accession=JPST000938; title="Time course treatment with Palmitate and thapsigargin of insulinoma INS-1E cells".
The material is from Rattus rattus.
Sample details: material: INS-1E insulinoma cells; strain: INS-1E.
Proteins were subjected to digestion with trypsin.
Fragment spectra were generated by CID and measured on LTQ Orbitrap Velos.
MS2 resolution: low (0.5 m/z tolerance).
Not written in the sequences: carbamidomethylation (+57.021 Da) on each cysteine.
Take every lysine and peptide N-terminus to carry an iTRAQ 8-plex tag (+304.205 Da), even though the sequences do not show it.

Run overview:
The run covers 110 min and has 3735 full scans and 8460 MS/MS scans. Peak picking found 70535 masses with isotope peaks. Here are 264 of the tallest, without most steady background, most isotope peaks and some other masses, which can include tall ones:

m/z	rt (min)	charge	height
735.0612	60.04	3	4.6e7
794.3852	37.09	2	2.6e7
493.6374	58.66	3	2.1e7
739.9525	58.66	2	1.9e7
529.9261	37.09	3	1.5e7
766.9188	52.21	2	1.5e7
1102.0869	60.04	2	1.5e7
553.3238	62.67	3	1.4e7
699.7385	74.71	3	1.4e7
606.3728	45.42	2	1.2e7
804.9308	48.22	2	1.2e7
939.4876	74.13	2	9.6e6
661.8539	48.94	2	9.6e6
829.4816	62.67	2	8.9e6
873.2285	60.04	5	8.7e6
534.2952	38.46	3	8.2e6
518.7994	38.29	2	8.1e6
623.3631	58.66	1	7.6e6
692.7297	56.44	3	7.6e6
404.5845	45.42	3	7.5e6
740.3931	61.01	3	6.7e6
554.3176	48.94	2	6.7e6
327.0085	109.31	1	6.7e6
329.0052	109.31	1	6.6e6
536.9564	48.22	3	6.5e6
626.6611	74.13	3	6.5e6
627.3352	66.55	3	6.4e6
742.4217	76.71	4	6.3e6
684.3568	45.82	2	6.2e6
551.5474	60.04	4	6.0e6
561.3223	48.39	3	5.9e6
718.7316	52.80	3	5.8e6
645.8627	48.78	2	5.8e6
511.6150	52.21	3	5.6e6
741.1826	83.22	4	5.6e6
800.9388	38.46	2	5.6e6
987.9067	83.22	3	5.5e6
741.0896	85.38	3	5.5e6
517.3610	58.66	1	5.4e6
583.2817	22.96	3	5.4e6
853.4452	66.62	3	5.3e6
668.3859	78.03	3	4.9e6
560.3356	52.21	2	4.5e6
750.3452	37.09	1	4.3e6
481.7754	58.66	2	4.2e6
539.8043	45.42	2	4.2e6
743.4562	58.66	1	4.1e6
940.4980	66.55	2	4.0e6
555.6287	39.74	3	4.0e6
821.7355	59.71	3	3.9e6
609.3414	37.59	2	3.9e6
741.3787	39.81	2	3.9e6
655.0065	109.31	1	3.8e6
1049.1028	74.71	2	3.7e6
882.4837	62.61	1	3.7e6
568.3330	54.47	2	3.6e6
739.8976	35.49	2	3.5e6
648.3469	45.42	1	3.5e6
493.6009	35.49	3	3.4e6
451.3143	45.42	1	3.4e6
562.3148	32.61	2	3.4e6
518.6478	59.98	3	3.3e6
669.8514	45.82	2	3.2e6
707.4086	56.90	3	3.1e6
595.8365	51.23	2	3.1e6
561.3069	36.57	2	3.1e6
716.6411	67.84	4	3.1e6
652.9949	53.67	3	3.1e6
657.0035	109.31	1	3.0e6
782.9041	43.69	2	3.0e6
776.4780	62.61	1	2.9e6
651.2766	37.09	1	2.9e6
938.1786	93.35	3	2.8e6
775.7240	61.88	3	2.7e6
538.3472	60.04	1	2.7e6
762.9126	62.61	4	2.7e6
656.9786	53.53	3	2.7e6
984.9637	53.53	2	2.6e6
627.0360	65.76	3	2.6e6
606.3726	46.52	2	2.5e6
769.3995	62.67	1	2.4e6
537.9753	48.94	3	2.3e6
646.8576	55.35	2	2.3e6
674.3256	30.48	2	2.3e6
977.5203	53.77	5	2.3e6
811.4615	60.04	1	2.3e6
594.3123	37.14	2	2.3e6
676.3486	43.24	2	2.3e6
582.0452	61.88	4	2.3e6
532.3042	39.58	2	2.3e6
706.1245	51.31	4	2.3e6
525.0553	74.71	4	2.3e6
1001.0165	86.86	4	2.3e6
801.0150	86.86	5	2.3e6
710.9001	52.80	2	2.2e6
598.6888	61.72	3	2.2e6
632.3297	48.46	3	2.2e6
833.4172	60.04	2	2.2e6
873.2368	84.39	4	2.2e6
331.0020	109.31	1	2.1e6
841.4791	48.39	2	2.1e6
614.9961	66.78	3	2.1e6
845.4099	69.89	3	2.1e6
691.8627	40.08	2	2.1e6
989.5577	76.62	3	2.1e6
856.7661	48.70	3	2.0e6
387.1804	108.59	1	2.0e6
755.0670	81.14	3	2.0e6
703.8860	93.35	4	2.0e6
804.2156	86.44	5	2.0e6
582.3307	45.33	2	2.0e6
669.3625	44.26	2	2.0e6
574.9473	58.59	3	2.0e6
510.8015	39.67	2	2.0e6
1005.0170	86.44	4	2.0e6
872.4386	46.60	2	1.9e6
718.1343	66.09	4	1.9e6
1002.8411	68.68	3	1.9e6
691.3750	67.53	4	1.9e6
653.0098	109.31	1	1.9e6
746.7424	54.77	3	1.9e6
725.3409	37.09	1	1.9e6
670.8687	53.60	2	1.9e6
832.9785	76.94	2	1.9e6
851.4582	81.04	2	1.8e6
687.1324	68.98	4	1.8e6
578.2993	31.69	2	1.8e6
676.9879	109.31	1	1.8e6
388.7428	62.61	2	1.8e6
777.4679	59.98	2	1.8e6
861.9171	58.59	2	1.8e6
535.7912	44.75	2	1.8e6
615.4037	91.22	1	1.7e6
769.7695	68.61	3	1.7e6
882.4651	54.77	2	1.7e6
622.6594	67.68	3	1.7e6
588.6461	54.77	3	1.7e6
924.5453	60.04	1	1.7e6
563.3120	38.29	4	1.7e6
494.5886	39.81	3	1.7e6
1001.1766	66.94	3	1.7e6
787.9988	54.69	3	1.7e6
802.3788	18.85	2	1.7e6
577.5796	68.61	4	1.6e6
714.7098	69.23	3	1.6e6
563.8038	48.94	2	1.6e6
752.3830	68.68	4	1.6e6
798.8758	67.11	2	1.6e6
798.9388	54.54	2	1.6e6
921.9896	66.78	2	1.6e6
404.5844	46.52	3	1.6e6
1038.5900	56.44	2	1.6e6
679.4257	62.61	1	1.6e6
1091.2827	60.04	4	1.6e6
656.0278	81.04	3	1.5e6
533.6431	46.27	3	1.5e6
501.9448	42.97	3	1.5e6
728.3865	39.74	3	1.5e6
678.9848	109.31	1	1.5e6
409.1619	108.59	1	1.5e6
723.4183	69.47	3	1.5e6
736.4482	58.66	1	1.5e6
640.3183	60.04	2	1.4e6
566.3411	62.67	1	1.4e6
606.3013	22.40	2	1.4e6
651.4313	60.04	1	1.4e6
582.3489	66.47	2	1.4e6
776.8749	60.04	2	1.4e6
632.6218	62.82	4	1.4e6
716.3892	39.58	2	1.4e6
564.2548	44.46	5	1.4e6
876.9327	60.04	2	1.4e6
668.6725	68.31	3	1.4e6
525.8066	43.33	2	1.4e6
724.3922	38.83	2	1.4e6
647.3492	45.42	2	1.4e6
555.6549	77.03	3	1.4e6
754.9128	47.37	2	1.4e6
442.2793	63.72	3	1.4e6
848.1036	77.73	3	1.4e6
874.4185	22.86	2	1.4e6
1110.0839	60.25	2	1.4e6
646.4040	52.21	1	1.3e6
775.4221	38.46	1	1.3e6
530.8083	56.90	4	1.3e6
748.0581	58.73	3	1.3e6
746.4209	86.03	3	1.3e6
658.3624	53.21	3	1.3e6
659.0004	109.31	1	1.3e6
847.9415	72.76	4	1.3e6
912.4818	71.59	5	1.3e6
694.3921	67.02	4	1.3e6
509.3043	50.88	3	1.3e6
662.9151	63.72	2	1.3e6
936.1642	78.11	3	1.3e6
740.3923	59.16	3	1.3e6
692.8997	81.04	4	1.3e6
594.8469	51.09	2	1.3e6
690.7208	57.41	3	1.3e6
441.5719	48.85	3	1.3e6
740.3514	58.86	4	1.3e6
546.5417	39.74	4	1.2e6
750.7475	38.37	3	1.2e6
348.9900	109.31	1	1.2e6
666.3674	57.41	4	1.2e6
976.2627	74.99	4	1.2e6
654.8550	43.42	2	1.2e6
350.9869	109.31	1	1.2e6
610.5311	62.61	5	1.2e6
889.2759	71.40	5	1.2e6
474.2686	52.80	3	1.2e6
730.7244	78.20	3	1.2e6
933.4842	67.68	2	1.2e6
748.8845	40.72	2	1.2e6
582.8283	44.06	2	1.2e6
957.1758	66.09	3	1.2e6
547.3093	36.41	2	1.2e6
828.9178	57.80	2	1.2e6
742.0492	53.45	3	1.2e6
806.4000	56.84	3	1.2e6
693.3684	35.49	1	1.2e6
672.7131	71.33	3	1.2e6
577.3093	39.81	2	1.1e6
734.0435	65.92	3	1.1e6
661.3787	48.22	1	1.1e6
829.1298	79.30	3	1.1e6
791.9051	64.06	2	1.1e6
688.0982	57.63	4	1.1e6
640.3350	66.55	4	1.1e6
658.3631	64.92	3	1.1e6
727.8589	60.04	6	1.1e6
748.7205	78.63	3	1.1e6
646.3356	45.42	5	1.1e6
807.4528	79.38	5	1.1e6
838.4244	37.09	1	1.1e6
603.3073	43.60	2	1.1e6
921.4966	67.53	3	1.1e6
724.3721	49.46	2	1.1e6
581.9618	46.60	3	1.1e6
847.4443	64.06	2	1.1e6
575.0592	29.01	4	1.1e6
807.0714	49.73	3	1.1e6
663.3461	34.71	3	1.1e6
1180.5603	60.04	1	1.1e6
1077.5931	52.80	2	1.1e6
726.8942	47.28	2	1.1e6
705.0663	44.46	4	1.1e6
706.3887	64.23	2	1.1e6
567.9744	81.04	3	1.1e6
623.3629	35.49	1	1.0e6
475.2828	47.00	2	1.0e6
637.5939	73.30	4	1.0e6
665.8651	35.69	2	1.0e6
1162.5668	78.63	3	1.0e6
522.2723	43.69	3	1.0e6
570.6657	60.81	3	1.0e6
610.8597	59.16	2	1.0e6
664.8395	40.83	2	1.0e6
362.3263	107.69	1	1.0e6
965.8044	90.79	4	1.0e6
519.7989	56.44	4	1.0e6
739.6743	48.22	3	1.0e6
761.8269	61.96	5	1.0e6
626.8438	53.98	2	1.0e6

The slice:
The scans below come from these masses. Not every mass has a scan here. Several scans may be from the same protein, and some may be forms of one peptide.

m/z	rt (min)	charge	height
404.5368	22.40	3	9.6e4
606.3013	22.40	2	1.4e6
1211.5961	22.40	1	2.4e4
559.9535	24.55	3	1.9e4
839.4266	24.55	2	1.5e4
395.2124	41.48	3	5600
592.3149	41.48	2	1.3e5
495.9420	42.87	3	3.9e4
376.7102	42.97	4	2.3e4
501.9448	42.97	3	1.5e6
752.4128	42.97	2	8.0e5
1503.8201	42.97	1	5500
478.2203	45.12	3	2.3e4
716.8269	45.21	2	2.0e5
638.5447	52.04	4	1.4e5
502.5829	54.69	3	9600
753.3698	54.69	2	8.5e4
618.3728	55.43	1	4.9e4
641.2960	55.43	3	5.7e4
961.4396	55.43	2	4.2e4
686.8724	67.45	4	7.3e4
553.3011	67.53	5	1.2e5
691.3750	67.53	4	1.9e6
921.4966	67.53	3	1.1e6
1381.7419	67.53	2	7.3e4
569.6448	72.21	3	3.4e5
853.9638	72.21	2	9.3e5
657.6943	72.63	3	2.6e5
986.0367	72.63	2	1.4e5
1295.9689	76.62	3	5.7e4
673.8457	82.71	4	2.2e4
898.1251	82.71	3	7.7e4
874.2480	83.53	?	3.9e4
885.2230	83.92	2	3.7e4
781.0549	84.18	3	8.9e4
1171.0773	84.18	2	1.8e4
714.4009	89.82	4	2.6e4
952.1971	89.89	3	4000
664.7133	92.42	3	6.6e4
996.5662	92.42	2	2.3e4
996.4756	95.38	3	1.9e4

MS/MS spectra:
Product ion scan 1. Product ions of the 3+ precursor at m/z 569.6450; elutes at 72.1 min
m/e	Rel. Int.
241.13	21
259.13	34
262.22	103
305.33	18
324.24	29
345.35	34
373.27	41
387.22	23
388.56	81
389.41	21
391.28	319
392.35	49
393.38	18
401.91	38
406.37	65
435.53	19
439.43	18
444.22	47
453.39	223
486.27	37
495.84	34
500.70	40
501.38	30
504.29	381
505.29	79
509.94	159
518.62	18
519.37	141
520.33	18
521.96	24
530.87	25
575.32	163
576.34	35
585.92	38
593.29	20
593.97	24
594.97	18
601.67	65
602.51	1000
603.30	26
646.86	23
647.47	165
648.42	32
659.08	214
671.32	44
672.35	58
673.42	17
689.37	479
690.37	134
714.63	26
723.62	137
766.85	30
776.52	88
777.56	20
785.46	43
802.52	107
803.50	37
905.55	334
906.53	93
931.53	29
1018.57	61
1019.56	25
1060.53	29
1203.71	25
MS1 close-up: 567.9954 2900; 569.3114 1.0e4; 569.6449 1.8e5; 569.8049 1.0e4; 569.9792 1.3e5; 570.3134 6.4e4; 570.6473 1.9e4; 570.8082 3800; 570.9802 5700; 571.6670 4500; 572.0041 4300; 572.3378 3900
What each peak is:
ion	m/z
y2+ +SR	262.22
y3+ +E	391.28
y4+ +L	504.29
y5+ +A	575.32
y6+ +N	689.37
y6++	345.35
y7+ +I	802.52
y7++	401.91
y8+ +E	931.53
y9+ +E	1060.53
y9++	530.87
b1+ +T	406.37
b2+ +L	519.37
b3+ +Q	647.47
b4+ +E	776.52
b5+ +E	905.55
b5++	453.39
b6+ +I	1018.57
b6++	509.94
b8+ +NA	1203.71
b8++	602.51
b9++ +L	659.08
b10++ +E	723.62
y3-H2O+	373.27
y4-H2O+	486.27
y6-NH3+	672.35
y7-NH3+	785.46
y3+ isotope	392.35
y4+ isotope	505.29
b2+ isotope	520.33
y5+ isotope	576.34
b3+ isotope	648.42
y6-NH3+ isotope	673.42
y6+ isotope	690.37
b4+ isotope	777.56
y7+ isotope	803.50
b5+ isotope	906.53
b6+ isotope	1019.56
Peptide: TLQEEINALESR [99%]
From: Prefoldin subunit 4 (Pfdn4, M0R5N4, Rattus norvegicus)

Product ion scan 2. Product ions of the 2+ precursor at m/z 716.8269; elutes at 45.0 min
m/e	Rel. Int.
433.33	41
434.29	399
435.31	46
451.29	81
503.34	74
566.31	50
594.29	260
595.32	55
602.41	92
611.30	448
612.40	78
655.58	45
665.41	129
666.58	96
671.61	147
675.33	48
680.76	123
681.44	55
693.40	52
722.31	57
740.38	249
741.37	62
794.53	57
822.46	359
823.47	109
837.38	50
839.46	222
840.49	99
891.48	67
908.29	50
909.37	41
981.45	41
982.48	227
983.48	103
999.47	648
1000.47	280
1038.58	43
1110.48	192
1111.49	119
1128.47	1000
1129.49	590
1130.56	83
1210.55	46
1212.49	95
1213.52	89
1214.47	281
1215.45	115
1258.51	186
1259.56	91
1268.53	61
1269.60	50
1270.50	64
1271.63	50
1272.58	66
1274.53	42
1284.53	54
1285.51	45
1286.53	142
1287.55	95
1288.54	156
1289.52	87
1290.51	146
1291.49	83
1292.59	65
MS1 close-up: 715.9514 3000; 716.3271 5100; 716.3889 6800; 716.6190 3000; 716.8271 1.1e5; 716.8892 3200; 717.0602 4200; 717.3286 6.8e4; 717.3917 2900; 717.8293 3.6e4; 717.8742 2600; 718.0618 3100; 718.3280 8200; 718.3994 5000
What each peak is:
ion	m/z
y3+ +FER	451.29
y4+ +C	611.30
y5+ +E	740.38
y6+ +V	839.46
y7+ +C	999.47
b1+ +E	434.29
b2+ +C	594.29
b3+ +V	693.40
b4+ +E	822.46
b5+ +C	982.48
b7+ +FE	1258.51
y3-H2O+	433.33
y5-H2O+	722.31
y7-H2O+	981.45
b3-H2O+	675.33
a2+	566.31
a3+	665.41
a4+	794.53
b1+ isotope	435.31
b2+ isotope	595.32
y4+ isotope	612.40
y5+ isotope	741.37
b4+ isotope	823.47
y6+ isotope	840.49
b5+ isotope	983.48
y7+ isotope	1000.47
b7+ isotope	1259.56
Peptide: ECVECFER [99%]
From: Tetratricopeptide repeat protein 27 (Ttc27, D3ZTG2, Rattus norvegicus)

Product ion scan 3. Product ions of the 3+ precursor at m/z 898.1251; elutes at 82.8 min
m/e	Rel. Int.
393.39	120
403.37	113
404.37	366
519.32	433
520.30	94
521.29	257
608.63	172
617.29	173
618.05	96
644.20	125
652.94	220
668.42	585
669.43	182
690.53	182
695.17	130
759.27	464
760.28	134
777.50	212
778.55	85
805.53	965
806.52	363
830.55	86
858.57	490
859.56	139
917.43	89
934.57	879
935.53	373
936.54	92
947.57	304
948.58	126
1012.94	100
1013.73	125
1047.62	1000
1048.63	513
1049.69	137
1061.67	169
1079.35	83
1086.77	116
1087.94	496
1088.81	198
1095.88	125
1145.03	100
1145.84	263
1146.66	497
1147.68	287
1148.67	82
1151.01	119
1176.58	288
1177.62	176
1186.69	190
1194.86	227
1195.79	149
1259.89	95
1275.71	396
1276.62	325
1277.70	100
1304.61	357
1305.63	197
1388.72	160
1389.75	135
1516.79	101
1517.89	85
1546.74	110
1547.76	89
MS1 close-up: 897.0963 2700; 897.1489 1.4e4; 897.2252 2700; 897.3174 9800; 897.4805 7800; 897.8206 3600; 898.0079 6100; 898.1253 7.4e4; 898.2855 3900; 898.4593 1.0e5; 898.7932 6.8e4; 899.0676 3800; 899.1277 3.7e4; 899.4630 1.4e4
What each peak is:
ion	m/z
y3+ +AFR	393.39
y4+ +Q	521.29
y5+ +F	668.42
y6+ +H	805.53
y6++	403.37
y7+ +E	934.57
y8+ +L	1047.62
y9+ +V	1146.66
y10+ +E	1275.71
y11+ +L	1388.72
y11++	695.17
y13+ +GA	1516.79
y13++	759.27
y20++	1087.94
y21++ +N[Deamidated]	1145.03
b1+ +V	404.37
b2+ +N[Deamidated]	519.32
b4+ +GN	690.53
b5+ +S	777.50
b7+ +VA	947.57
b8+ +N	1061.67
b9+ +D	1176.58
b11+ +GA	1304.61
b11++	652.94
b13+ +LE	1546.74
b17++	1012.94
b18++ +F	1086.77
b19++ +Q	1151.01
b21++ +AF	1259.89
b6-H2O+	858.57
b2+ isotope	520.30
y5+ isotope	669.43
b5+ isotope	778.55
y6+ isotope	806.52
b6-H2O+ isotope	859.56
y7+ isotope	935.53
b7+ isotope	948.58
y8+ isotope	1048.63
y9+ isotope	1147.68
b9+ isotope	1177.62
y10+ isotope	1276.62
b11+ isotope	1305.63
y11+ isotope	1389.75
y13+ isotope	1517.89
b13+ isotope	1547.76
Peptide: VN[Deamidated]GNSVANDGALEVLEHFQAFR [90%]; or VNGN[Deamidated]SVANDGALEVLEHFQAFR [5%]
These differ only in where the modification sits.
From: Phosphatidylinositol 3,4,5-trisphosphate-dependent Rac exchanger 1 protein (Prex1, A0A8I6GLR6, Rattus norvegicus)

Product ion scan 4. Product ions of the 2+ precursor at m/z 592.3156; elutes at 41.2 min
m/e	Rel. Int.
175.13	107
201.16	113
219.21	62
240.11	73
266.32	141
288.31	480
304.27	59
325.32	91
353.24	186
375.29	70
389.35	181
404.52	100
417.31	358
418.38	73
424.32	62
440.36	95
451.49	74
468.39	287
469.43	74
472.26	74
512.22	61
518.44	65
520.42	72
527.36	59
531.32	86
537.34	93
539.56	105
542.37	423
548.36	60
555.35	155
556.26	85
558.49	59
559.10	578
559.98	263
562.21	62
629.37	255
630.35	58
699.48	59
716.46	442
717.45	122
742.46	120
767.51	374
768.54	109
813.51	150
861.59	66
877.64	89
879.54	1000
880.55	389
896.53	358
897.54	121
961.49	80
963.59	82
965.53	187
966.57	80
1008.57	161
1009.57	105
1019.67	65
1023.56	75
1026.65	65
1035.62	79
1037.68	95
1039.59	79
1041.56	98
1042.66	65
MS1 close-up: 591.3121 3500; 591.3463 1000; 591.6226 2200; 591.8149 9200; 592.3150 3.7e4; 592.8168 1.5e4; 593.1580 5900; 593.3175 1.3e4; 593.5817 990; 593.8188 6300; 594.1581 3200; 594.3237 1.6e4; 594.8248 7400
What each peak is:
ion	m/z
y1+ +R	175.13
y2+ +L	288.31
y3+ +E	417.31
y5+ +PD	629.37
y6+ +S	716.46
b1+ +Y	468.39
b2+ +S	555.35
b4+ +PD	767.51
b5+ +E	896.53
y6-NH3+	699.48
b2-H2O+	537.34
a1+	440.36
a2+	527.36
y3+ isotope	418.38
b1+ isotope	469.43
y5+ isotope	630.35
y6+ isotope	717.45
b4+ isotope	768.54
b5+ isotope	897.54
Peptide: YSPDELR [99%]
From: PHD finger protein 10 (Phf10, Q4V7A6, Rattus norvegicus)

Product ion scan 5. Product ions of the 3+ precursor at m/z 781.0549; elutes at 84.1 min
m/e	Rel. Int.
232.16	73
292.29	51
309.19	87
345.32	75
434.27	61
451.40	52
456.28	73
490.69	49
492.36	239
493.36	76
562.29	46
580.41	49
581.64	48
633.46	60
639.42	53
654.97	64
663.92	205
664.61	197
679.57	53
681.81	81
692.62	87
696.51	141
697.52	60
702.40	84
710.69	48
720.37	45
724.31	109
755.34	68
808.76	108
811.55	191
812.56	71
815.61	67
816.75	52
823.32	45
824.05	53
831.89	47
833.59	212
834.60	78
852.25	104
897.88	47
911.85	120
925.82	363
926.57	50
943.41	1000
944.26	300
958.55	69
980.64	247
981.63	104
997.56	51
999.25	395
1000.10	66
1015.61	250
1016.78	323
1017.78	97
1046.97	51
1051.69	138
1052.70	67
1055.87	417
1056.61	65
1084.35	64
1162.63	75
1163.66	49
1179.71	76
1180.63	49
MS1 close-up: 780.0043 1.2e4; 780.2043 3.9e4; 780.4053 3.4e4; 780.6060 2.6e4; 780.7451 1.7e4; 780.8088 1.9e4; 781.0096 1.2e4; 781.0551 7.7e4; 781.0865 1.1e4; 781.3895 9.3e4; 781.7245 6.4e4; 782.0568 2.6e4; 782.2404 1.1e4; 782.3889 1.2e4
What each peak is:
ion	m/z
y2+ +GR	232.16
y3+ +L	345.32
y4+ +F	492.36
y5+ +F	639.42
y6+ +G	696.51
y7+ +D	811.55
y8+ +F	958.55
y9+ +G	1015.61
y10+ +M[Oxidation]	1162.63
y12++ +AQ	681.81
b1+ +E	434.27
b2+ +Q	562.29
b3+ +A	633.46
b4+ +S	720.37
b5+ +L	833.59
b6+ +F	980.64
b7+ +A	1051.69
b8+ +Q	1179.71
b9++ +M[Oxidation]	663.92
b10++ +G	692.62
b13++ +FDG	852.25
b14++ +F	925.82
b15++ +F	999.25
b16++ +L	1055.87
y9-H2O+	997.56
b4-H2O+	702.40
b5-H2O+	815.61
b9-H2O++	654.97
y4+ isotope	493.36
y6+ isotope	697.52
y7+ isotope	812.56
b5+ isotope	834.60
b6+ isotope	981.63
b7+ isotope	1052.70
y10+ isotope	1163.66
b8+ isotope	1180.63
Peptide: EQASLFAQM[Oxidation]GFDGFFLGR [99%]
From: Alpha-mannosidase (Man2b1, F7FG85, Rattus norvegicus)

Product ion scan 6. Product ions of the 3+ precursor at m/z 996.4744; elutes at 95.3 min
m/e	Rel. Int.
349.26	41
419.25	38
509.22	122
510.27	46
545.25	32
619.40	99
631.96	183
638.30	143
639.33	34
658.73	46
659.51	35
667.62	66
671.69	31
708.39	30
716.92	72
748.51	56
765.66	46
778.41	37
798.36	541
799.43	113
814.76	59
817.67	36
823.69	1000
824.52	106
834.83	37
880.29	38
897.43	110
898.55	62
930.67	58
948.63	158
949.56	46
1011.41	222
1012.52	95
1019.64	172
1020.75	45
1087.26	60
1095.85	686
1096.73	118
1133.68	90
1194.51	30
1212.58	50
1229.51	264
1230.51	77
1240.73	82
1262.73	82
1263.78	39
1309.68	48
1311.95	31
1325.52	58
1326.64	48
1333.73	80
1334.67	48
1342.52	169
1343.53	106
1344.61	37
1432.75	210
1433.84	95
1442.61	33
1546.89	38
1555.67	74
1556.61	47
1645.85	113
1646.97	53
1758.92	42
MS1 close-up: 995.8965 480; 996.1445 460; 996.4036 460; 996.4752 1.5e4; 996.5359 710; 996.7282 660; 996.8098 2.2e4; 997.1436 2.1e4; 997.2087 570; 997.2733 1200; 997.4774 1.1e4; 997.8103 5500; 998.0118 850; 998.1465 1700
What each peak is: -
Peptide: unknown

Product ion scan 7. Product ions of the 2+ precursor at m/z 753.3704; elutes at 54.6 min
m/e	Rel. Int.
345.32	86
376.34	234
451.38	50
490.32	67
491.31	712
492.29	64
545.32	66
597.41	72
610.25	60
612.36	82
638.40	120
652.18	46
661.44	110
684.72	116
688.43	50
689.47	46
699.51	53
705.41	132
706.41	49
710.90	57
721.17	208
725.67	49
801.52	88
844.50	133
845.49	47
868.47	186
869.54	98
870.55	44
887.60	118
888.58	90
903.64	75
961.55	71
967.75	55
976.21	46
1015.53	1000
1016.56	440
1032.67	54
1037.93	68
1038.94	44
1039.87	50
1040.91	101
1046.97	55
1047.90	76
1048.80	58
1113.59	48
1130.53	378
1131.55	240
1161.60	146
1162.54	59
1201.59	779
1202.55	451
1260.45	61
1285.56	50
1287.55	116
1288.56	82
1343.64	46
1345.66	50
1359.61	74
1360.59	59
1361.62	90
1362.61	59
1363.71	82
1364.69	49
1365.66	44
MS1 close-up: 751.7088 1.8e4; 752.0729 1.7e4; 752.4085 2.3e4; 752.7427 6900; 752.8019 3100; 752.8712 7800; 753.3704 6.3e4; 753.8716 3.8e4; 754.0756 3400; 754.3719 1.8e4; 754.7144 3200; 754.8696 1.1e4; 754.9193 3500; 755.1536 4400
What each peak is:
ion	m/z
y3+ +VAR	345.32
y5+ +AE	545.32
y6+ +C	705.41
y7+ +Y	868.47
y8+ +F	1015.53
y9+ +D	1130.53
b1+ +A	376.34
b2+ +D	491.31
b3+ +F	638.40
b4+ +Y	801.52
b5+ +C	961.55
b6+ +A	1032.67
b7+ +E	1161.60
y6-NH3+	688.43
y9-NH3+	1113.59
b2+ isotope	492.29
y6+ isotope	706.41
y7+ isotope	869.54
y8+ isotope	1016.56
y9+ isotope	1131.55
b7+ isotope	1162.54
Peptide: ADFYCAEVAR [99%]
From: Coiled-coil domain containing 97 (Ccdc97, D4A4L2, Rattus norvegicus)

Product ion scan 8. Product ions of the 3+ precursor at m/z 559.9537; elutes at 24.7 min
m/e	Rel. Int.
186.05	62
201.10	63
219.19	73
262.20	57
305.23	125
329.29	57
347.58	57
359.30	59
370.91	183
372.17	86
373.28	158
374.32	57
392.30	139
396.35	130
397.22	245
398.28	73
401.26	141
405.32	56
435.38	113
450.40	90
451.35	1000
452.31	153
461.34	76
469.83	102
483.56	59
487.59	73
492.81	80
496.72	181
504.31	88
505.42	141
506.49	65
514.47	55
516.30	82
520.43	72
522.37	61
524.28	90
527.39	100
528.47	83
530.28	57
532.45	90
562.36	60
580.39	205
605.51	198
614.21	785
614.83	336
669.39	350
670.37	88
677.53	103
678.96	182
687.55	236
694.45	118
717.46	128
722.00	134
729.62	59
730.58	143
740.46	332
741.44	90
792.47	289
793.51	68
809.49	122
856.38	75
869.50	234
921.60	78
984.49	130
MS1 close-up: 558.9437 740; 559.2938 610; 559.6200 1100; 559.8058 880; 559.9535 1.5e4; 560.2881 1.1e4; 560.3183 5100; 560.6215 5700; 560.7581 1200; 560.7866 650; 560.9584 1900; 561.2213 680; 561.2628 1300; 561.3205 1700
What each peak is:
ion	m/z
y1+ +K	451.35
y2+ +E	580.39
y3+ +N	694.45
y4+ +D	809.49
y4++	405.32
y5++ +E	469.83
y6++ +A	505.42
b1+ +S	392.30
b3+ +YN	669.39
b4+ +A	740.46
b4++	370.91
b5+ +E	869.50
b5++	435.38
b6+ +D	984.49
b6++	492.81
b8++ +NE	614.21
y4-NH3+	792.47
b8-H2O++	605.51
a2+	527.39
y1+ isotope	452.31
b3+ isotope	670.37
b4+ isotope	741.44
y4-NH3+ isotope	793.51
Peptide: SYNAEDNEK [99%]
From: CXXC motif containing zinc binding protein (Czib, Q498R7, Rattus norvegicus)

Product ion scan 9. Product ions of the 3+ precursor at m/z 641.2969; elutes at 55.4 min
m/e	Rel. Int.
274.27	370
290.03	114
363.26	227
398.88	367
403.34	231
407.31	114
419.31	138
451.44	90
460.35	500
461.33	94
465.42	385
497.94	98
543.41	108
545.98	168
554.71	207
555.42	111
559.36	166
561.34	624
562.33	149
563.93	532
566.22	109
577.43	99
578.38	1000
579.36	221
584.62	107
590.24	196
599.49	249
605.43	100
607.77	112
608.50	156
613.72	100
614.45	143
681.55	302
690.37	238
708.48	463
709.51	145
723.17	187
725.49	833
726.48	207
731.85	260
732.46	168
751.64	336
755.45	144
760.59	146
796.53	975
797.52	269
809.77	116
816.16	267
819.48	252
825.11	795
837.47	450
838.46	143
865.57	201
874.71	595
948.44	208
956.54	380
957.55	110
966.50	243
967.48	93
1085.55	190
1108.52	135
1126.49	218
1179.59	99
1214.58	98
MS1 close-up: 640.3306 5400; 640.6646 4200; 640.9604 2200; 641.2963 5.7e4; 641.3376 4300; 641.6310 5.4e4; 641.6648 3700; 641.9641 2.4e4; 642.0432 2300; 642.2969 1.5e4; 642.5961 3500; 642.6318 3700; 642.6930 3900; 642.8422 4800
What each peak is:
ion	m/z
y2+ +VR	274.27
y3+ +E	403.34
y4+ +G	460.35
y5+ +T	561.34
y6+ +M[Oxidation]	708.48
y7+ +E	837.47
y7++	419.31
y8+ +E	966.50
y9+ +C	1126.49
y9++	563.93
y10++ +A	599.49
b1+ +C	465.42
b2+ +I	578.38
b3+ +F	725.49
b4+ +A	796.53
b5+ +C	956.54
b6+ +E	1085.55
b7+ +E	1214.58
b7++	607.77
b8++ +M[Oxidation]	681.55
b9++ +T	731.85
b10++ +G	760.59
b11++ +E	825.11
b12++ +V	874.71
y6-H2O+	690.37
y7-H2O+	819.48
y9-H2O+	1108.52
y10-H2O+	1179.59
b10-H2O++	751.64
b11-H2O++	816.16
b12-H2O++	865.57
b6++ or y5-H2O+	543.41
y4+ isotope	461.33
y5+ isotope	562.33
b2+ isotope	579.36
y6+ isotope	709.51
b3+ isotope	726.48
b4+ isotope	797.52
y7+ isotope	838.46
b5+ isotope	957.55
y8+ isotope	967.48
Peptide: CIFACEEM[Oxidation]TGEVR [99%]
From: Inhibitor of nuclear factor kappa-B kinase subunit alpha (Chuk, A6JHE8, Rattus norvegicus)

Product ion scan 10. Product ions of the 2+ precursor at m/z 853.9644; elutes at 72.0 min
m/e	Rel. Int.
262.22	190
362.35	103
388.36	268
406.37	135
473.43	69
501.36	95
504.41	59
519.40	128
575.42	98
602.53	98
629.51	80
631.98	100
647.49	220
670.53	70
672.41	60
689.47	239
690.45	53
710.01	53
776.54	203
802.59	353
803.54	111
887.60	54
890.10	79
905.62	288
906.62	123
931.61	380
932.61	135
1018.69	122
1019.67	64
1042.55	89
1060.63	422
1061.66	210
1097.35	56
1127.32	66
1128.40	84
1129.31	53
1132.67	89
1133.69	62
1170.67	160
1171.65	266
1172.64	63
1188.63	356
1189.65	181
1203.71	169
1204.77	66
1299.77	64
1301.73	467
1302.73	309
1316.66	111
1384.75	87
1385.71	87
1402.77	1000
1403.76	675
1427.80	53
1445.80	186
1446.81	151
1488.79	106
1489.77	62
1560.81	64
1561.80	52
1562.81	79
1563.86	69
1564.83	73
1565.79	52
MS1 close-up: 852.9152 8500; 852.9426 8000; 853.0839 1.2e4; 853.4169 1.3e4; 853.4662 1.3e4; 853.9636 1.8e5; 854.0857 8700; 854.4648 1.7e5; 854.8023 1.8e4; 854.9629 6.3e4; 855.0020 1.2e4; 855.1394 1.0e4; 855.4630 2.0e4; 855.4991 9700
Same neutral mass as scan 1, in a different charge state and at about the same time. Shared peaks include scan 1's b8+, y2+, y4+, y5+, y6+, y7+, y8+ and y9+.
What each peak is:
ion	m/z
y2+ +SR	262.22
y4+ +LE	504.41
y5+ +A	575.42
y6+ +N	689.47
y7+ +I	802.59
y8+ +E	931.61
y9+ +E	1060.63
y10+ +Q	1188.63
y11+ +L	1301.73
b1+ +T	406.37
b2+ +L	519.40
b3+ +Q	647.49
b4+ +E	776.54
b5+ +E	905.62
b6+ +I	1018.69
b7+ +N	1132.67
b8+ +A	1203.71
b10+ +LE	1445.80
y6-NH3+	672.41
y9-H2O+	1042.55
y10-H2O+	1170.67
y10-NH3+	1171.65
b2-H2O+	501.36
b3-H2O+	629.51
b5-H2O+	887.60
b9-NH3+	1299.77
b10-H2O+	1427.80
y6+ isotope	690.45
y7+ isotope	803.54
b5+ isotope	906.62
y8+ isotope	932.61
b6+ isotope	1019.67
y9+ isotope	1061.66
b7+ isotope	1133.69
y10-NH3+ isotope	1172.64
y10+ isotope	1189.65
b8+ isotope	1204.77
y11+ isotope	1302.73
b10+ isotope	1446.81
Peptide: TLQEEINALESR [99%]
From: Prefoldin subunit 4 (Pfdn4, M0R5N4, Rattus norvegicus)

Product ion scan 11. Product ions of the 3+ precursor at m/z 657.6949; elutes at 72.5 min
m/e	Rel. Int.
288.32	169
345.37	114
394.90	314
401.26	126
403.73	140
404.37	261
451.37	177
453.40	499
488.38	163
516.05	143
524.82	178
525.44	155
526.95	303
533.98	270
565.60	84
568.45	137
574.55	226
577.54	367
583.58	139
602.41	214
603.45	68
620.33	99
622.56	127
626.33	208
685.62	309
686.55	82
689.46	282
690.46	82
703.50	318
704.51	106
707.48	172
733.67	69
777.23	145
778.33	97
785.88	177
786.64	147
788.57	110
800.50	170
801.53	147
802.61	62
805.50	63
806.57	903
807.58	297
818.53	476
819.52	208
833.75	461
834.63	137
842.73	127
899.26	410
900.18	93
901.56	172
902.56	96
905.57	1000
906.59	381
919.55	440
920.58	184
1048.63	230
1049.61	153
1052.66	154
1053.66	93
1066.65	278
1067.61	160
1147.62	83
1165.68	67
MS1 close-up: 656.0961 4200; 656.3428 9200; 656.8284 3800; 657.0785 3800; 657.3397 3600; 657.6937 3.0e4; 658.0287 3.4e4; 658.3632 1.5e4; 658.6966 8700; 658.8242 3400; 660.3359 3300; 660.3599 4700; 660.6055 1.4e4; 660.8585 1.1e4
What each peak is:
ion	m/z
y2+ +LR	288.32
y4+ +SI	488.38
y5+ +N	602.41
y6+ +T	703.50
y7+ +D	818.53
y8+ +T	919.55
y9+ +F	1066.65
y9++	533.98
y10+ +V	1165.68
y10++	583.58
b1+ +V	404.37
b4+ +SES	707.48
b5+ +V	806.57
b6+ +V	905.57
b6++	453.40
b7+ +F	1052.66
b7++	526.95
b8++ +T	577.54
b10++ +DT	685.62
b12++ +NS	785.88
b13++ +I	842.73
b14++ +L	899.26
y7-H2O+	800.50
y8-H2O+	901.56
y9-H2O+	1048.63
y10-H2O++	574.55
b4-H2O+	689.46
b5-H2O+	788.57
b8-H2O++	568.45
b11-H2O++	733.67
b13-H2O++	833.75
y5+ isotope	603.45
b4-H2O+ isotope	690.46
y6+ isotope	704.51
b5+ isotope	807.58
y7+ isotope	819.52
y8-H2O+ isotope	902.56
b6+ isotope	906.59
y8+ isotope	920.58
y9-H2O+ isotope	1049.61
b7+ isotope	1053.66
y9+ isotope	1067.61
Peptide: VSESVVFTDTNSILR [99%]
From: Bifunctional glutamate/proline--tRNA ligase (Eprs1, A0A8I6GJ92, Rattus norvegicus)

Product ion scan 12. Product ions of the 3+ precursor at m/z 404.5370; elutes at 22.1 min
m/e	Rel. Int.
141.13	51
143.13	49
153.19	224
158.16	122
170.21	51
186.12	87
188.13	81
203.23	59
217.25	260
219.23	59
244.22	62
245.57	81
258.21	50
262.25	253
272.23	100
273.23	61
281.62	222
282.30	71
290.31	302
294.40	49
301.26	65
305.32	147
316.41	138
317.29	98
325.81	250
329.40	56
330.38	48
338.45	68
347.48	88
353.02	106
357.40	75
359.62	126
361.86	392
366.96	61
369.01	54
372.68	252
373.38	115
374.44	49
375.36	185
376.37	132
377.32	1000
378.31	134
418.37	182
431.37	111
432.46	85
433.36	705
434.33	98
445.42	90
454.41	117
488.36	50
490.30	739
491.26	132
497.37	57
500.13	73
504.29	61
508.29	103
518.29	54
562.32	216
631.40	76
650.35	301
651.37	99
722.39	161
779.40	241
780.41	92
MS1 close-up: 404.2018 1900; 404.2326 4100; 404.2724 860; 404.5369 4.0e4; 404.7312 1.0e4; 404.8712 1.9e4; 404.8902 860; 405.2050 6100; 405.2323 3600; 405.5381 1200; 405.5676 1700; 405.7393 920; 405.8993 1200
What each peak is:
ion	m/z
y2+ +SR	262.25
y3+ +D	377.32
y4+ +L	490.30
y4++	245.57
y5+ +C	650.35
y5++	325.81
y6+ +E	779.40
b1+ +Q	433.36
b2+ +E	562.32
b3+ +C	722.39
b3++	361.86
b4++ +L	418.37
y1-NH3+	158.16
y2-H2O+	244.22
y3+ isotope	378.31
b1+ isotope	434.33
y4+ isotope	491.26
y5+ isotope	651.37
y6+ isotope	780.41
Peptide: QECLDSR [95%]
From: Proteasome subunit alpha type-1 (Psma1, P18420, Rattus norvegicus)

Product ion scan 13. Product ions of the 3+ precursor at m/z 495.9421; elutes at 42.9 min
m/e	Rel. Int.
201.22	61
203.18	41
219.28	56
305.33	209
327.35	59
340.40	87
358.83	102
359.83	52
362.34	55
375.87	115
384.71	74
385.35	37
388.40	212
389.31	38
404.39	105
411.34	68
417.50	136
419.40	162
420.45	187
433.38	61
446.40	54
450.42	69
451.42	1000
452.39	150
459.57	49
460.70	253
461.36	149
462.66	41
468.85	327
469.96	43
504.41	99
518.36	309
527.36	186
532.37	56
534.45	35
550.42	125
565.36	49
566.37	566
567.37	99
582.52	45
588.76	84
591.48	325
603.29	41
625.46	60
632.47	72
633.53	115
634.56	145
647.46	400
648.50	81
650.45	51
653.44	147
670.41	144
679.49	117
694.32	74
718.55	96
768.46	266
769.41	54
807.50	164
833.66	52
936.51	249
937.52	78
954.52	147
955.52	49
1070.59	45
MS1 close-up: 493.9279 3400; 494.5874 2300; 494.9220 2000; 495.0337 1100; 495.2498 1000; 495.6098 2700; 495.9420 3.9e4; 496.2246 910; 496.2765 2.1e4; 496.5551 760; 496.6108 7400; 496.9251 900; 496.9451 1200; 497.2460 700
What each peak is:
ion	m/z
y1+ +K	451.42
y2+ +V	550.42
y3+ +D[Dehydrated]	647.46
y4+ +A	718.55
y5+ +D	833.66
y5++	417.50
y6++ +S	460.70
y7++ +F	534.45
b1+ +G	362.34
b2+ +G	419.40
b3+ +F	566.37
b4+ +S	653.44
b4++	327.35
b5+ +D	768.46
b5++	384.71
b6++ +A	420.45
b7+ +D[Dehydrated]	936.51
b7++	468.85
b8++ +V	518.36
y1-H2O+	433.38
y2-H2O+	532.37
b5-H2O++	375.87
b6-H2O++	411.34
y1+ isotope	452.39
b3+ isotope	567.37
y3+ isotope	648.50
b5+ isotope	769.41
b7+ isotope	937.52
Peptide: GGFSDAD[Dehydrated]VK [90%]
From: Thyroid hormone receptor-associated protein 3 (Thrap3, Q5M7V8, Rattus norvegicus)

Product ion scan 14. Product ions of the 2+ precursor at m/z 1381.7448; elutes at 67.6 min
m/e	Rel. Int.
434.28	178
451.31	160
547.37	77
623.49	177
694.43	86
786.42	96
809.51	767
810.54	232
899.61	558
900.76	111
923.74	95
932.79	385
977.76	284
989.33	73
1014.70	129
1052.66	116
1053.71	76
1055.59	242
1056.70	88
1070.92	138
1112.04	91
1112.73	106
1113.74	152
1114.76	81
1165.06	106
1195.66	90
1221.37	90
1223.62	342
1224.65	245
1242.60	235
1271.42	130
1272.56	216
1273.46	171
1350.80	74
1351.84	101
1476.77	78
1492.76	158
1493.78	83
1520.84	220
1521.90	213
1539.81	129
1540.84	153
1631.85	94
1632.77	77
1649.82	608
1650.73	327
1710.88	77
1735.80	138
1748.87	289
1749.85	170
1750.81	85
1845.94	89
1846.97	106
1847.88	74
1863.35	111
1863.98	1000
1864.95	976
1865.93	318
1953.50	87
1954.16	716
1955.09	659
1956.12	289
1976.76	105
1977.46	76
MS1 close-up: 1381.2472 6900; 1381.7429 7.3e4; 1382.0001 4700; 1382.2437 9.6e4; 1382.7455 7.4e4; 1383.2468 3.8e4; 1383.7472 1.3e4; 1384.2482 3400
What each peak is:
ion	m/z
y1+ +K	451.31
y3+ +TA	623.49
y4+ +Y	786.42
y5+ +L	899.61
y6+ +D	1014.70
y7+ +V	1113.74
y8+ +E	1242.60
y11+ +PTV	1539.81
y13+ +GN	1710.88
y15+ +SR	1954.16
y15++	977.76
y18++ +IFD	1165.06
b1+ +E	434.28
b2+ +I	547.37
b3+ +F	694.43
b4+ +D	809.51
b6+ +SR	1052.66
b8+ +GN	1223.62
b11+ +PTV	1520.84
b12+ +E	1649.82
b13+ +V	1748.87
b14+ +D	1863.98
b14++	932.79
b15++ +L	989.33
b12-H2O+	1631.85
b14-H2O+	1845.94
a8+	1195.66
b4+ isotope	810.54
y5+ isotope	900.76
b6+ isotope	1053.71
y7+ isotope	1114.76
b8+ isotope	1224.65
y11+ isotope	1540.84
b12+ isotope	1650.73
b13+ isotope	1749.85
b14+ isotope	1864.95
y15+ isotope	1955.09
Peptide: EIFDSRGNPTVEVDLYTAK [99%]
From: Alpha-enolase (Eno1, P04764, Rattus norvegicus)

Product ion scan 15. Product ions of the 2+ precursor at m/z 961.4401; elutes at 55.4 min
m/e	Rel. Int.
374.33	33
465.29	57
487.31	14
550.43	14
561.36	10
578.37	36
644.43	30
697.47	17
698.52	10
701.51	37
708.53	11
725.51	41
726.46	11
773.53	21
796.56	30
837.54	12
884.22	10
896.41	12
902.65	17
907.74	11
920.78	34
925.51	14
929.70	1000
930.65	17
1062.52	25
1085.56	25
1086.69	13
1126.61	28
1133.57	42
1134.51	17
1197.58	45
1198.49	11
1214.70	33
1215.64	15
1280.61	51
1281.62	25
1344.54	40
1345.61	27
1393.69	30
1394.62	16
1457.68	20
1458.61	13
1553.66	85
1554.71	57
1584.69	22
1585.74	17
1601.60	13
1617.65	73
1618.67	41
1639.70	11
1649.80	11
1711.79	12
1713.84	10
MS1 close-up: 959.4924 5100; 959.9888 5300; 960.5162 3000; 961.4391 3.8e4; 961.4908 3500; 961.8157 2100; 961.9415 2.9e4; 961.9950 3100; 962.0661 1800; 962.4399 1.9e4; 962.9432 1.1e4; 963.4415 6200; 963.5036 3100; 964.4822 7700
The same neutral mass as scan 9, in a different charge state and at about the same time. The peaks in common include that scan's b1+, b2+, b3+, b4+, b6+, b7+ and y9+.
What each peak is:
ion	m/z
y9+	1126.61
y10+ +A	1197.58
y11+ +F	1344.54
y12+ +I	1457.68
b1+ +C	465.29
b2+ +I	578.37
b3+ +F	725.51
b4+ +A	796.56
b6+ +CE	1085.56
b7+ +E	1214.70
a2+	550.43
a3+	697.47
b3+ isotope	726.46
b6+ isotope	1086.69
y10+ isotope	1198.49
b7+ isotope	1215.64
y11+ isotope	1345.61
y12+ isotope	1458.61
Peptide: CIFACEEM[Oxidation]TGEVR [90%]
From: Inhibitor of nuclear factor kappa-B kinase subunit alpha (Chuk, A6JHE8, Rattus norvegicus)

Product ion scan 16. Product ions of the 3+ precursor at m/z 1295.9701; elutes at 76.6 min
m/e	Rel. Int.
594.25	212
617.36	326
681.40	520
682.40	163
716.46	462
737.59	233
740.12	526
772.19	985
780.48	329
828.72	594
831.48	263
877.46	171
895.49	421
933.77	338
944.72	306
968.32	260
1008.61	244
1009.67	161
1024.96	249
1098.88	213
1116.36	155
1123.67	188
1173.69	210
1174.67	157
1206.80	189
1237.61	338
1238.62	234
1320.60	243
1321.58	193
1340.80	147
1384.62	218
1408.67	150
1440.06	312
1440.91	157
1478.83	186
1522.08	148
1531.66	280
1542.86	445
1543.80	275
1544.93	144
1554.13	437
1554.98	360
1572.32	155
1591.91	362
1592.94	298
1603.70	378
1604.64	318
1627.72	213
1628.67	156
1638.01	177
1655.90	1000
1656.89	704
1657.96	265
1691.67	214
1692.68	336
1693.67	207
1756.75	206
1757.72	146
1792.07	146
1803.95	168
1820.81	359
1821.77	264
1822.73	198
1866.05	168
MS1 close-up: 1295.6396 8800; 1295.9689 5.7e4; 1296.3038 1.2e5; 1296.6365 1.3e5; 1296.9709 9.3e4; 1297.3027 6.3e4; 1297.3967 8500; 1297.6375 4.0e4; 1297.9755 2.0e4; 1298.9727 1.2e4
What each peak is:
ion	m/z
y12+	1384.62
y13+ +F	1531.66
y14+ +C	1691.67
y15+ +E	1820.81
y19++	1116.36
b1+ +K	737.59
b7+	1340.80
b9+ +SD	1542.86
b9++	772.19
b10+ +L	1655.90
b10++	828.72
b11++ +P	877.46
b12+ +L	1866.05
b12++	933.77
b10-H2O+	1638.01
b9+ isotope	1543.80
b10+ isotope	1656.89
y15+ isotope	1821.77
Peptide: KLM[Oxidation]SANASDLPLSIECFMNDIDVSGTM[Dioxidation]NR [30%]; or KLM[Oxidation]SANASDLPLSIECFM[Dioxidation]NDIDVSGTMNR [5%]
These differ only in where the modification sits.
From: Heat shock 70 kDa protein 4 (Hspa4, O88600, Rattus norvegicus), if the peptide is right

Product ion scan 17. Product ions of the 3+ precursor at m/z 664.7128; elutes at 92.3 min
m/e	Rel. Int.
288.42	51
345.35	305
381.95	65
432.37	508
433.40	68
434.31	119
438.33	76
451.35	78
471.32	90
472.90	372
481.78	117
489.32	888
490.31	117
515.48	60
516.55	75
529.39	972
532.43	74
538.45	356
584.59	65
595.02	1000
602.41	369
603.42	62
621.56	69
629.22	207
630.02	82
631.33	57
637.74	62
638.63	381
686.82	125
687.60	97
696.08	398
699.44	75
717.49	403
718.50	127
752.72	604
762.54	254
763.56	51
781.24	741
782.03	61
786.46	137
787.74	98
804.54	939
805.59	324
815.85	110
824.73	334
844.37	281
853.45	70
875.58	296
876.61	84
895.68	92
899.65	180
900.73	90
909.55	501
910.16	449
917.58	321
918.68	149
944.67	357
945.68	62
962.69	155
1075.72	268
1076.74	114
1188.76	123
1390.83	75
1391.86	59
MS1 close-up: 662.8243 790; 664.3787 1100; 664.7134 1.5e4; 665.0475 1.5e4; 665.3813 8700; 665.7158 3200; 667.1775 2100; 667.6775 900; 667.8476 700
What each peak is:
ion	m/z
y2+ +IR	288.42
y3+ +G	345.35
y4+ +S	432.37
y5+ +G	489.32
y6+ +I	602.41
y7+ +D	717.49
y8+ +S	804.54
y9+ +L	917.58
b1+ +E	434.31
b4+ +SQI	762.54
b4++	381.95
b5+ +L	875.58
b5++	438.33
b6+ +S	962.69
b7+ +L	1075.72
b8+ +L	1188.76
b8++	595.02
b9++ +S	638.63
b10+ +D	1390.83
b10++	696.08
b11++ +I	752.72
b12++ +G	781.24
b13++ +S	824.73
b15++ +GI	909.55
y5-H2O+	471.32
y7-H2O+	699.44
y8-H2O+	786.46
b3-H2O+	631.33
b6-H2O+	944.67
a3+	621.56
y4+ isotope	433.40
y5+ isotope	490.31
y6+ isotope	603.42
y7+ isotope	718.50
b4+ isotope	763.56
y8+ isotope	805.59
b5+ isotope	876.61
y9+ isotope	918.68
b7+ isotope	1076.74
b10+ isotope	1391.86
Peptide: ESQILSLLSDIGSGIR [99%]
From: Inhibitor of nuclear factor kappa-B kinase subunit alpha (Chuk, A6JHE8, Rattus norvegicus)

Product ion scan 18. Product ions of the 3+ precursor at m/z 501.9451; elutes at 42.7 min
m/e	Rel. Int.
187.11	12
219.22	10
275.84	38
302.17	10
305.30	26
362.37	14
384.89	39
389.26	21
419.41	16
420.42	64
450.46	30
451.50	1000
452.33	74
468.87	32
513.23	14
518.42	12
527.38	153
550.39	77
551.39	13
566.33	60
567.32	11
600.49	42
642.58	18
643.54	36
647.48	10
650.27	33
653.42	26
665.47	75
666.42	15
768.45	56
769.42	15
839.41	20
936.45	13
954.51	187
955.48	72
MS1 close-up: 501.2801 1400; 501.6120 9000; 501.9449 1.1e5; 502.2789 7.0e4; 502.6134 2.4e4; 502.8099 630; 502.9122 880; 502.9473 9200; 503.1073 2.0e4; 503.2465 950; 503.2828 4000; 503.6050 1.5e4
Relative to scan 13, this peptide measures about 18.01 Da heavier. The peaks in common include that scan's b3+, b4+, b5+, b5++, b6++, y1+ and y2+. Shifted by that mass, divided by the ion's charge: scan 13's b7+ to 954.51, b8++ to 527.38, y3+ to 665.47.
What each peak is:
ion	m/z
y1+ +K	451.50
y2+ +V	550.39
y2++	275.84
y3+ +D	665.47
b3+ +GGF	566.33
b4+ +S	653.42
b5+ +D	768.45
b5++	384.89
b6++ +A	420.42
b7+ +D	954.51
b8++ +V	527.38
b7-H2O++	468.87
y1+ isotope	452.33
y2+ isotope	551.39
b3+ isotope	567.32
y3+ isotope	666.42
b5+ isotope	769.42
b7+ isotope	955.48
Peptide: GGFSDADVK [99%]
From: Thyroid hormone receptor-associated protein 3 (Thrap3, Q5M7V8, Rattus norvegicus)

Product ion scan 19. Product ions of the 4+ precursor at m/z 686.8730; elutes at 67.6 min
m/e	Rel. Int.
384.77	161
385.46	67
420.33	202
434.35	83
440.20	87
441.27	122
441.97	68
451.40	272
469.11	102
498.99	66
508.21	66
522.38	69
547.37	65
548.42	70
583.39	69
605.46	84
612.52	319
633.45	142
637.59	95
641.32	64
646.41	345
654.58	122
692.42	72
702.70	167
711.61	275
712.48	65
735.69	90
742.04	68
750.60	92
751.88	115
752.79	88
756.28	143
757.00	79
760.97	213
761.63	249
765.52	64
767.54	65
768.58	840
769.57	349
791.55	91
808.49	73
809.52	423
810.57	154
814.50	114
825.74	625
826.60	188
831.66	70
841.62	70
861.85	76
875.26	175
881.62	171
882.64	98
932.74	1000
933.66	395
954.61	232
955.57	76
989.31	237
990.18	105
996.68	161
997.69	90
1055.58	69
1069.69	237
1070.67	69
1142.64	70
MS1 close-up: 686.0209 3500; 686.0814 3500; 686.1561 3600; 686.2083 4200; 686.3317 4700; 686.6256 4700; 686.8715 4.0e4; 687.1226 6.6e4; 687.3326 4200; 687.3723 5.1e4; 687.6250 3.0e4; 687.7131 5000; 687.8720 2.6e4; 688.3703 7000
Compared with scan 14, this peptide measures about 18.01 Da lighter. Recurring here: scan 14's b1+, b2+, b4+, b14++, b15++ and y1+. Shifted by that mass: scan 14's y3+ to 605.46, y4+ to 768.58, y5+ to 881.62, y6+ to 996.68.
What each peak is:
ion	m/z
y1+ +K	451.40
y2+ +A	522.38
y3+ +T[Dehydrated]	605.46
y4+ +Y	768.58
y4++	384.77
y5+ +L	881.62
y6+ +D	996.68
y6++	498.99
y7++ +V	548.42
y11++	761.63
y15+++	646.41
b1+ +E	434.35
b2+ +I	547.37
b4+ +FD	809.52
b8++	612.52
b10++ +PT	711.61
b11++ +V	760.97
b12++ +E	825.74
b13++ +V	875.26
b14++ +D	932.74
b15++ +L	989.31
b4-H2O+	791.55
y4+ isotope	769.57
b4+ isotope	810.57
y5+ isotope	882.64
y6+ isotope	997.69
Peptide: EIFDSRGNPTVEVDLYT[Dehydrated]AK [90%]
From: Alpha-enolase (Eno1, P04764, Rattus norvegicus)

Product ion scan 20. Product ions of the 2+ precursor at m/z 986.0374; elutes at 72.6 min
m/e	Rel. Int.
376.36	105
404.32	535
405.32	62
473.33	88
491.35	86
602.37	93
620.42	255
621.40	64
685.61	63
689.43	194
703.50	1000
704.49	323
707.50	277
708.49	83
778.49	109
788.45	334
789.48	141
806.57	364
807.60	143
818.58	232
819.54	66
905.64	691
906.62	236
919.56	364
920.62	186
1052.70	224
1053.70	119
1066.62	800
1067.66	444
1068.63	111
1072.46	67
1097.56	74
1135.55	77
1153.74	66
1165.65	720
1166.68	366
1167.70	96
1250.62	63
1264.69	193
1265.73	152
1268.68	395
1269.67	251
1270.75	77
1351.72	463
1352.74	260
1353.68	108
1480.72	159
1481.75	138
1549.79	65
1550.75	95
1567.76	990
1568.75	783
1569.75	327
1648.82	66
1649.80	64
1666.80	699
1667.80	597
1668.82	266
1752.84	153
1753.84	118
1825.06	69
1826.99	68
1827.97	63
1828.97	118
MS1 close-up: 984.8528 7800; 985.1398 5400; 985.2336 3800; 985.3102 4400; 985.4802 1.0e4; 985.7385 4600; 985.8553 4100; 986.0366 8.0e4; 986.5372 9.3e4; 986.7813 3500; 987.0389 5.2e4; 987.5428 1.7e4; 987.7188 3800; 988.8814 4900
The same neutral mass as scan 11, in a different charge state and at about the same time. The peaks in common include scan 11's b5+, b6+, b7+, y6+, y7+, y8+, y9+ and y10+.
What each peak is:
ion	m/z
y6+	703.50
y7+ +D	818.58
y8+ +T	919.56
y9+ +F	1066.62
y10+ +V	1165.65
y11+ +V	1264.69
y12+ +S	1351.72
y13+ +E	1480.72
y14+ +S	1567.76
b1+ +V	404.32
b2+ +S	491.35
b3+ +E	620.42
b4+ +S	707.50
b5+ +V	806.57
b6+ +V	905.64
b7+ +F	1052.70
b8+ +T	1153.74
b9+ +D	1268.68
y14-H2O+	1549.79
y14-NH3+	1550.75
b2-H2O+	473.33
b4-H2O+	689.43
b5-H2O+	788.45
b8-H2O+	1135.55
b9-H2O+	1250.62
a1+	376.36
a5+	778.49
b3-H2O+ or y5+	602.37
b1+ isotope	405.32
b3+ isotope	621.40
y6+ isotope	704.49
b4+ isotope	708.49
b5-H2O+ isotope	789.48
b5+ isotope	807.60
y7+ isotope	819.54
b6+ isotope	906.62
y8+ isotope	920.62
b7+ isotope	1053.70
y9+ isotope	1067.66
y10+ isotope	1166.68
y11+ isotope	1265.73
b9+ isotope	1269.67
y12+ isotope	1352.74
y13+ isotope	1481.75
y14+ isotope	1568.75
Peptide: VSESVVFTDTNSILR [99%]
From: Bifunctional glutamate/proline--tRNA ligase (Eprs1, A0A8I6GJ92, Rattus norvegicus)

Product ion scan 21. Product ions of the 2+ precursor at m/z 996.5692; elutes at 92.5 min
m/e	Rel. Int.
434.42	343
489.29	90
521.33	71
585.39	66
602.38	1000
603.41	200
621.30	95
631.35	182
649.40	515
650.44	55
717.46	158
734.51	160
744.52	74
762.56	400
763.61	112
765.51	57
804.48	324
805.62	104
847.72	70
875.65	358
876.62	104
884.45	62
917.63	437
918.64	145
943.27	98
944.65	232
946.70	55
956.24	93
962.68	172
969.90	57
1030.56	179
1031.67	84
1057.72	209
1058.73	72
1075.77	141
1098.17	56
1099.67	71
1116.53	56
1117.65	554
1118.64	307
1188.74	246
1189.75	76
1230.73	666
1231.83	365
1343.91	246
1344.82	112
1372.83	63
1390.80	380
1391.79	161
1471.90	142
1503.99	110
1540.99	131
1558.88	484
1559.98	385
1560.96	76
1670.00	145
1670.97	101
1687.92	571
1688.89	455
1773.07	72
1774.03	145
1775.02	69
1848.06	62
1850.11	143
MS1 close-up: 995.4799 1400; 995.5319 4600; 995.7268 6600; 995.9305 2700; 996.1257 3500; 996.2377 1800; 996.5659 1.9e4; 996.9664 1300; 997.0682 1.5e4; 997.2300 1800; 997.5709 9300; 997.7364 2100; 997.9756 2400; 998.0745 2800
Same neutral mass as scan 17, at another charge and at about the same time. Recurring here: scan 17's b7+, b8+, b10+, y5+, y6+, y7+, y8+ and y9+.
What each peak is:
ion	m/z
y5+	489.29
y6+ +I	602.38
y7+ +D	717.46
y8+ +S	804.48
y9+ +L	917.63
y10+ +L	1030.56
y11+ +S	1117.65
y12+ +L	1230.73
y13+ +I	1343.91
y14+ +Q	1471.90
y15+ +S	1558.88
b1+ +E	434.42
b2+ +S	521.33
b3+ +Q	649.40
b4+ +I	762.56
b5+ +L	875.65
b6+ +S	962.68
b7+ +L	1075.77
b8+ +L	1188.74
b10+ +SD	1390.80
b11+ +I	1503.99
y6-NH3+	585.39
y11-H2O+	1099.67
y15-H2O+	1540.99
b3-H2O+	631.35
b4-H2O+	744.52
b6-H2O+	944.65
b7-H2O+	1057.72
b10-H2O+	1372.83
b14-NH3+	1687.92
a3+	621.30
a4+	734.51
a5+	847.72
y6+ isotope	603.41
b3+ isotope	650.44
b4+ isotope	763.61
y8+ isotope	805.62
b5+ isotope	876.62
y9+ isotope	918.64
y10+ isotope	1031.67
y11+ isotope	1118.64
b8+ isotope	1189.75
y12+ isotope	1231.83
y13+ isotope	1344.82
b10+ isotope	1391.79
y15+ isotope	1559.98
b14-NH3+ isotope	1688.89
Peptide: ESQILSLLSDIGSGIR [99%]
From: Inhibitor of nuclear factor kappa-B kinase subunit alpha (Chuk, A6JHE8, Rattus norvegicus)

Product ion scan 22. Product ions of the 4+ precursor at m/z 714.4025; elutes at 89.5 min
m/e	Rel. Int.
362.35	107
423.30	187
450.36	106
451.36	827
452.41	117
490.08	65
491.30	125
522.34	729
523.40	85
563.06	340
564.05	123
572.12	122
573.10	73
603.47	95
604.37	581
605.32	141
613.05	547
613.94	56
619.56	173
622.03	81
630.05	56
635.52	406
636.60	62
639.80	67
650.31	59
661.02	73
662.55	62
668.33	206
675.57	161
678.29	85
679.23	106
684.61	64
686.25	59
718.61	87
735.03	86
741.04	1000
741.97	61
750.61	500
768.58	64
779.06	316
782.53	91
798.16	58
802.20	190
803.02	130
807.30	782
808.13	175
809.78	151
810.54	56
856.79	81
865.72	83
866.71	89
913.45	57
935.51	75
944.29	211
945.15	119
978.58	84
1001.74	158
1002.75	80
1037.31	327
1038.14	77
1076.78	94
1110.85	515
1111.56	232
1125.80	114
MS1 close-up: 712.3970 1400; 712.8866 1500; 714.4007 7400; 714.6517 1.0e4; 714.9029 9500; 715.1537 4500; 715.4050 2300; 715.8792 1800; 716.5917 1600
What each peak is:
ion	m/z
y1+ +K	451.36
y2+ +A	522.34
y3+ +L	635.52
y4+ +M[Oxidation]	782.53
y7++ +RDA	563.06
y8++ +L	619.56
y10++ +DM[Oxidation]	750.61
y11++ +L	807.30
y12++ +V	856.79
y16++	1076.78
b1+ +G	362.35
b2+ +E	491.30
b3+ +L	604.37
b6+ +VPL	913.45
b10++	678.29
b12++ +DM[Oxidation]	809.78
b14++ +LR	944.29
b15++ +D	1001.74
b16++ +A	1037.31
b17++ +M[Oxidation]	1110.85
y1+ isotope	452.41
y2+ isotope	523.40
b3+ isotope	605.32
y3+ isotope	636.60
Peptide: GELVPLETVLDM[Oxidation]LRDAM[Oxidation]LAK [99%]
From: Adenylate kinase isoenzyme 1 (Ak1, P39069, Rattus norvegicus)

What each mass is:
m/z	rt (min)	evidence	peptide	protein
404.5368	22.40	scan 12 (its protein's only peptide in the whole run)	QECLDSR	Psma1 (rests on one peptide)
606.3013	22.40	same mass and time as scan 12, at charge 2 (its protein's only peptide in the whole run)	QECLDSR	Psma1 (rests on one peptide)
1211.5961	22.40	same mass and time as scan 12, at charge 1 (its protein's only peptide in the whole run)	QECLDSR	Psma1 (rests on one peptide)
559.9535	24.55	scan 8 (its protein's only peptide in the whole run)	SYNAEDNEK	Czib (rests on one peptide)
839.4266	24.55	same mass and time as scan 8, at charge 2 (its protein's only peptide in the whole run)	SYNAEDNEK	Czib (rests on one peptide)
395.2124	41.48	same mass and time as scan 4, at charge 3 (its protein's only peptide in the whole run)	YSPDELR	Phf10 (rests on one peptide)
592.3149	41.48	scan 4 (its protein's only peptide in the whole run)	YSPDELR	Phf10 (rests on one peptide)
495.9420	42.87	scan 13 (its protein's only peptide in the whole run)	GGFSDAD[Dehydrated]VK	Thrap3 (rests on one peptide)
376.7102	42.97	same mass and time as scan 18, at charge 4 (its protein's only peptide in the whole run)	GGFSDADVK	Thrap3 (rests on one peptide)
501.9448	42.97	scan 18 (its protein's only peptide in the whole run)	GGFSDADVK	Thrap3 (rests on one peptide)
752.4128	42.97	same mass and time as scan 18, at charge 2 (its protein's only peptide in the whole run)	GGFSDADVK	Thrap3 (rests on one peptide)
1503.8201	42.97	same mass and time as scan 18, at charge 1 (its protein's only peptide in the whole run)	GGFSDADVK	Thrap3 (rests on one peptide)
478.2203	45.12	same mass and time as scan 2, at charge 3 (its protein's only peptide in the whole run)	ECVECFER	Ttc27 (rests on one peptide)
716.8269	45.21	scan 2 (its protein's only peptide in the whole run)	ECVECFER	Ttc27 (rests on one peptide)
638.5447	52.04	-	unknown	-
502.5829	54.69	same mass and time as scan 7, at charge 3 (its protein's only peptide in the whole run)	ADFYCAEVAR	Ccdc97 (rests on one peptide)
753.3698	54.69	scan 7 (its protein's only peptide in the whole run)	ADFYCAEVAR	Ccdc97 (rests on one peptide)
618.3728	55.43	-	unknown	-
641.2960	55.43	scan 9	CIFACEEM[Oxidation]TGEVR	Chuk
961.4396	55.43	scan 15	CIFACEEM[Oxidation]TGEVR	Chuk
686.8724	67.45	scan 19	EIFDSRGNPTVEVDLYT[Dehydrated]AK	Eno1
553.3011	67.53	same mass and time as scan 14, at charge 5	EIFDSRGNPTVEVDLYTAK	Eno1
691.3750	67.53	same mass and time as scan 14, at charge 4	EIFDSRGNPTVEVDLYTAK	Eno1
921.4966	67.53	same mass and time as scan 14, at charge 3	EIFDSRGNPTVEVDLYTAK	Eno1
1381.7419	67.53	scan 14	EIFDSRGNPTVEVDLYTAK	Eno1
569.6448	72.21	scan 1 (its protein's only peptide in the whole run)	TLQEEINALESR	Pfdn4 (rests on one peptide)
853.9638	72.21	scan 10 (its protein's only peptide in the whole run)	TLQEEINALESR	Pfdn4 (rests on one peptide)
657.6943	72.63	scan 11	VSESVVFTDTNSILR	Eprs1
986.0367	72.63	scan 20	VSESVVFTDTNSILR	Eprs1
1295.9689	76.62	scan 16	KLM[Oxidation]SANASDLPLSIECFMNDIDVSGTM[Dioxidation]NR (only a guess)	Hspa4, if the peptide is right
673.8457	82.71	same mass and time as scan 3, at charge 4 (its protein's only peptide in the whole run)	VN[Deamidated]GNSVANDGALEVLEHFQAFR (site uncertain)	Prex1 (rests on one peptide)
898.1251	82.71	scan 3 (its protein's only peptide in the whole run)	VN[Deamidated]GNSVANDGALEVLEHFQAFR (site uncertain)	Prex1 (rests on one peptide)
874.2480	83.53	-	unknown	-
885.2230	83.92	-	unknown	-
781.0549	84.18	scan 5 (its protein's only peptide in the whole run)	EQASLFAQM[Oxidation]GFDGFFLGR	Man2b1 (rests on one peptide)
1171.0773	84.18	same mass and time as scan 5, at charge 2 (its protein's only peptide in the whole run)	EQASLFAQM[Oxidation]GFDGFFLGR	Man2b1 (rests on one peptide)
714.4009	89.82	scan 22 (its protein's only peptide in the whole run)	GELVPLETVLDM[Oxidation]LRDAM[Oxidation]LAK	Ak1 (rests on one peptide)
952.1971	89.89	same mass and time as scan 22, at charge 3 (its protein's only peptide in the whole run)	GELVPLETVLDM[Oxidation]LRDAM[Oxidation]LAK	Ak1 (rests on one peptide)
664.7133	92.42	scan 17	ESQILSLLSDIGSGIR	Chuk
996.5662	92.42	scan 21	ESQILSLLSDIGSGIR	Chuk
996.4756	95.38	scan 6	unknown	-

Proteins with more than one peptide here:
- Scans 9, 15, 17 and 21: 2 peptides of Inhibitor of nuclear factor kappa-B kinase subunit alpha (Chuk, A6JHE8, Rattus norvegicus). These scans cover residues 118-133 and 241-253 of its 745 residues.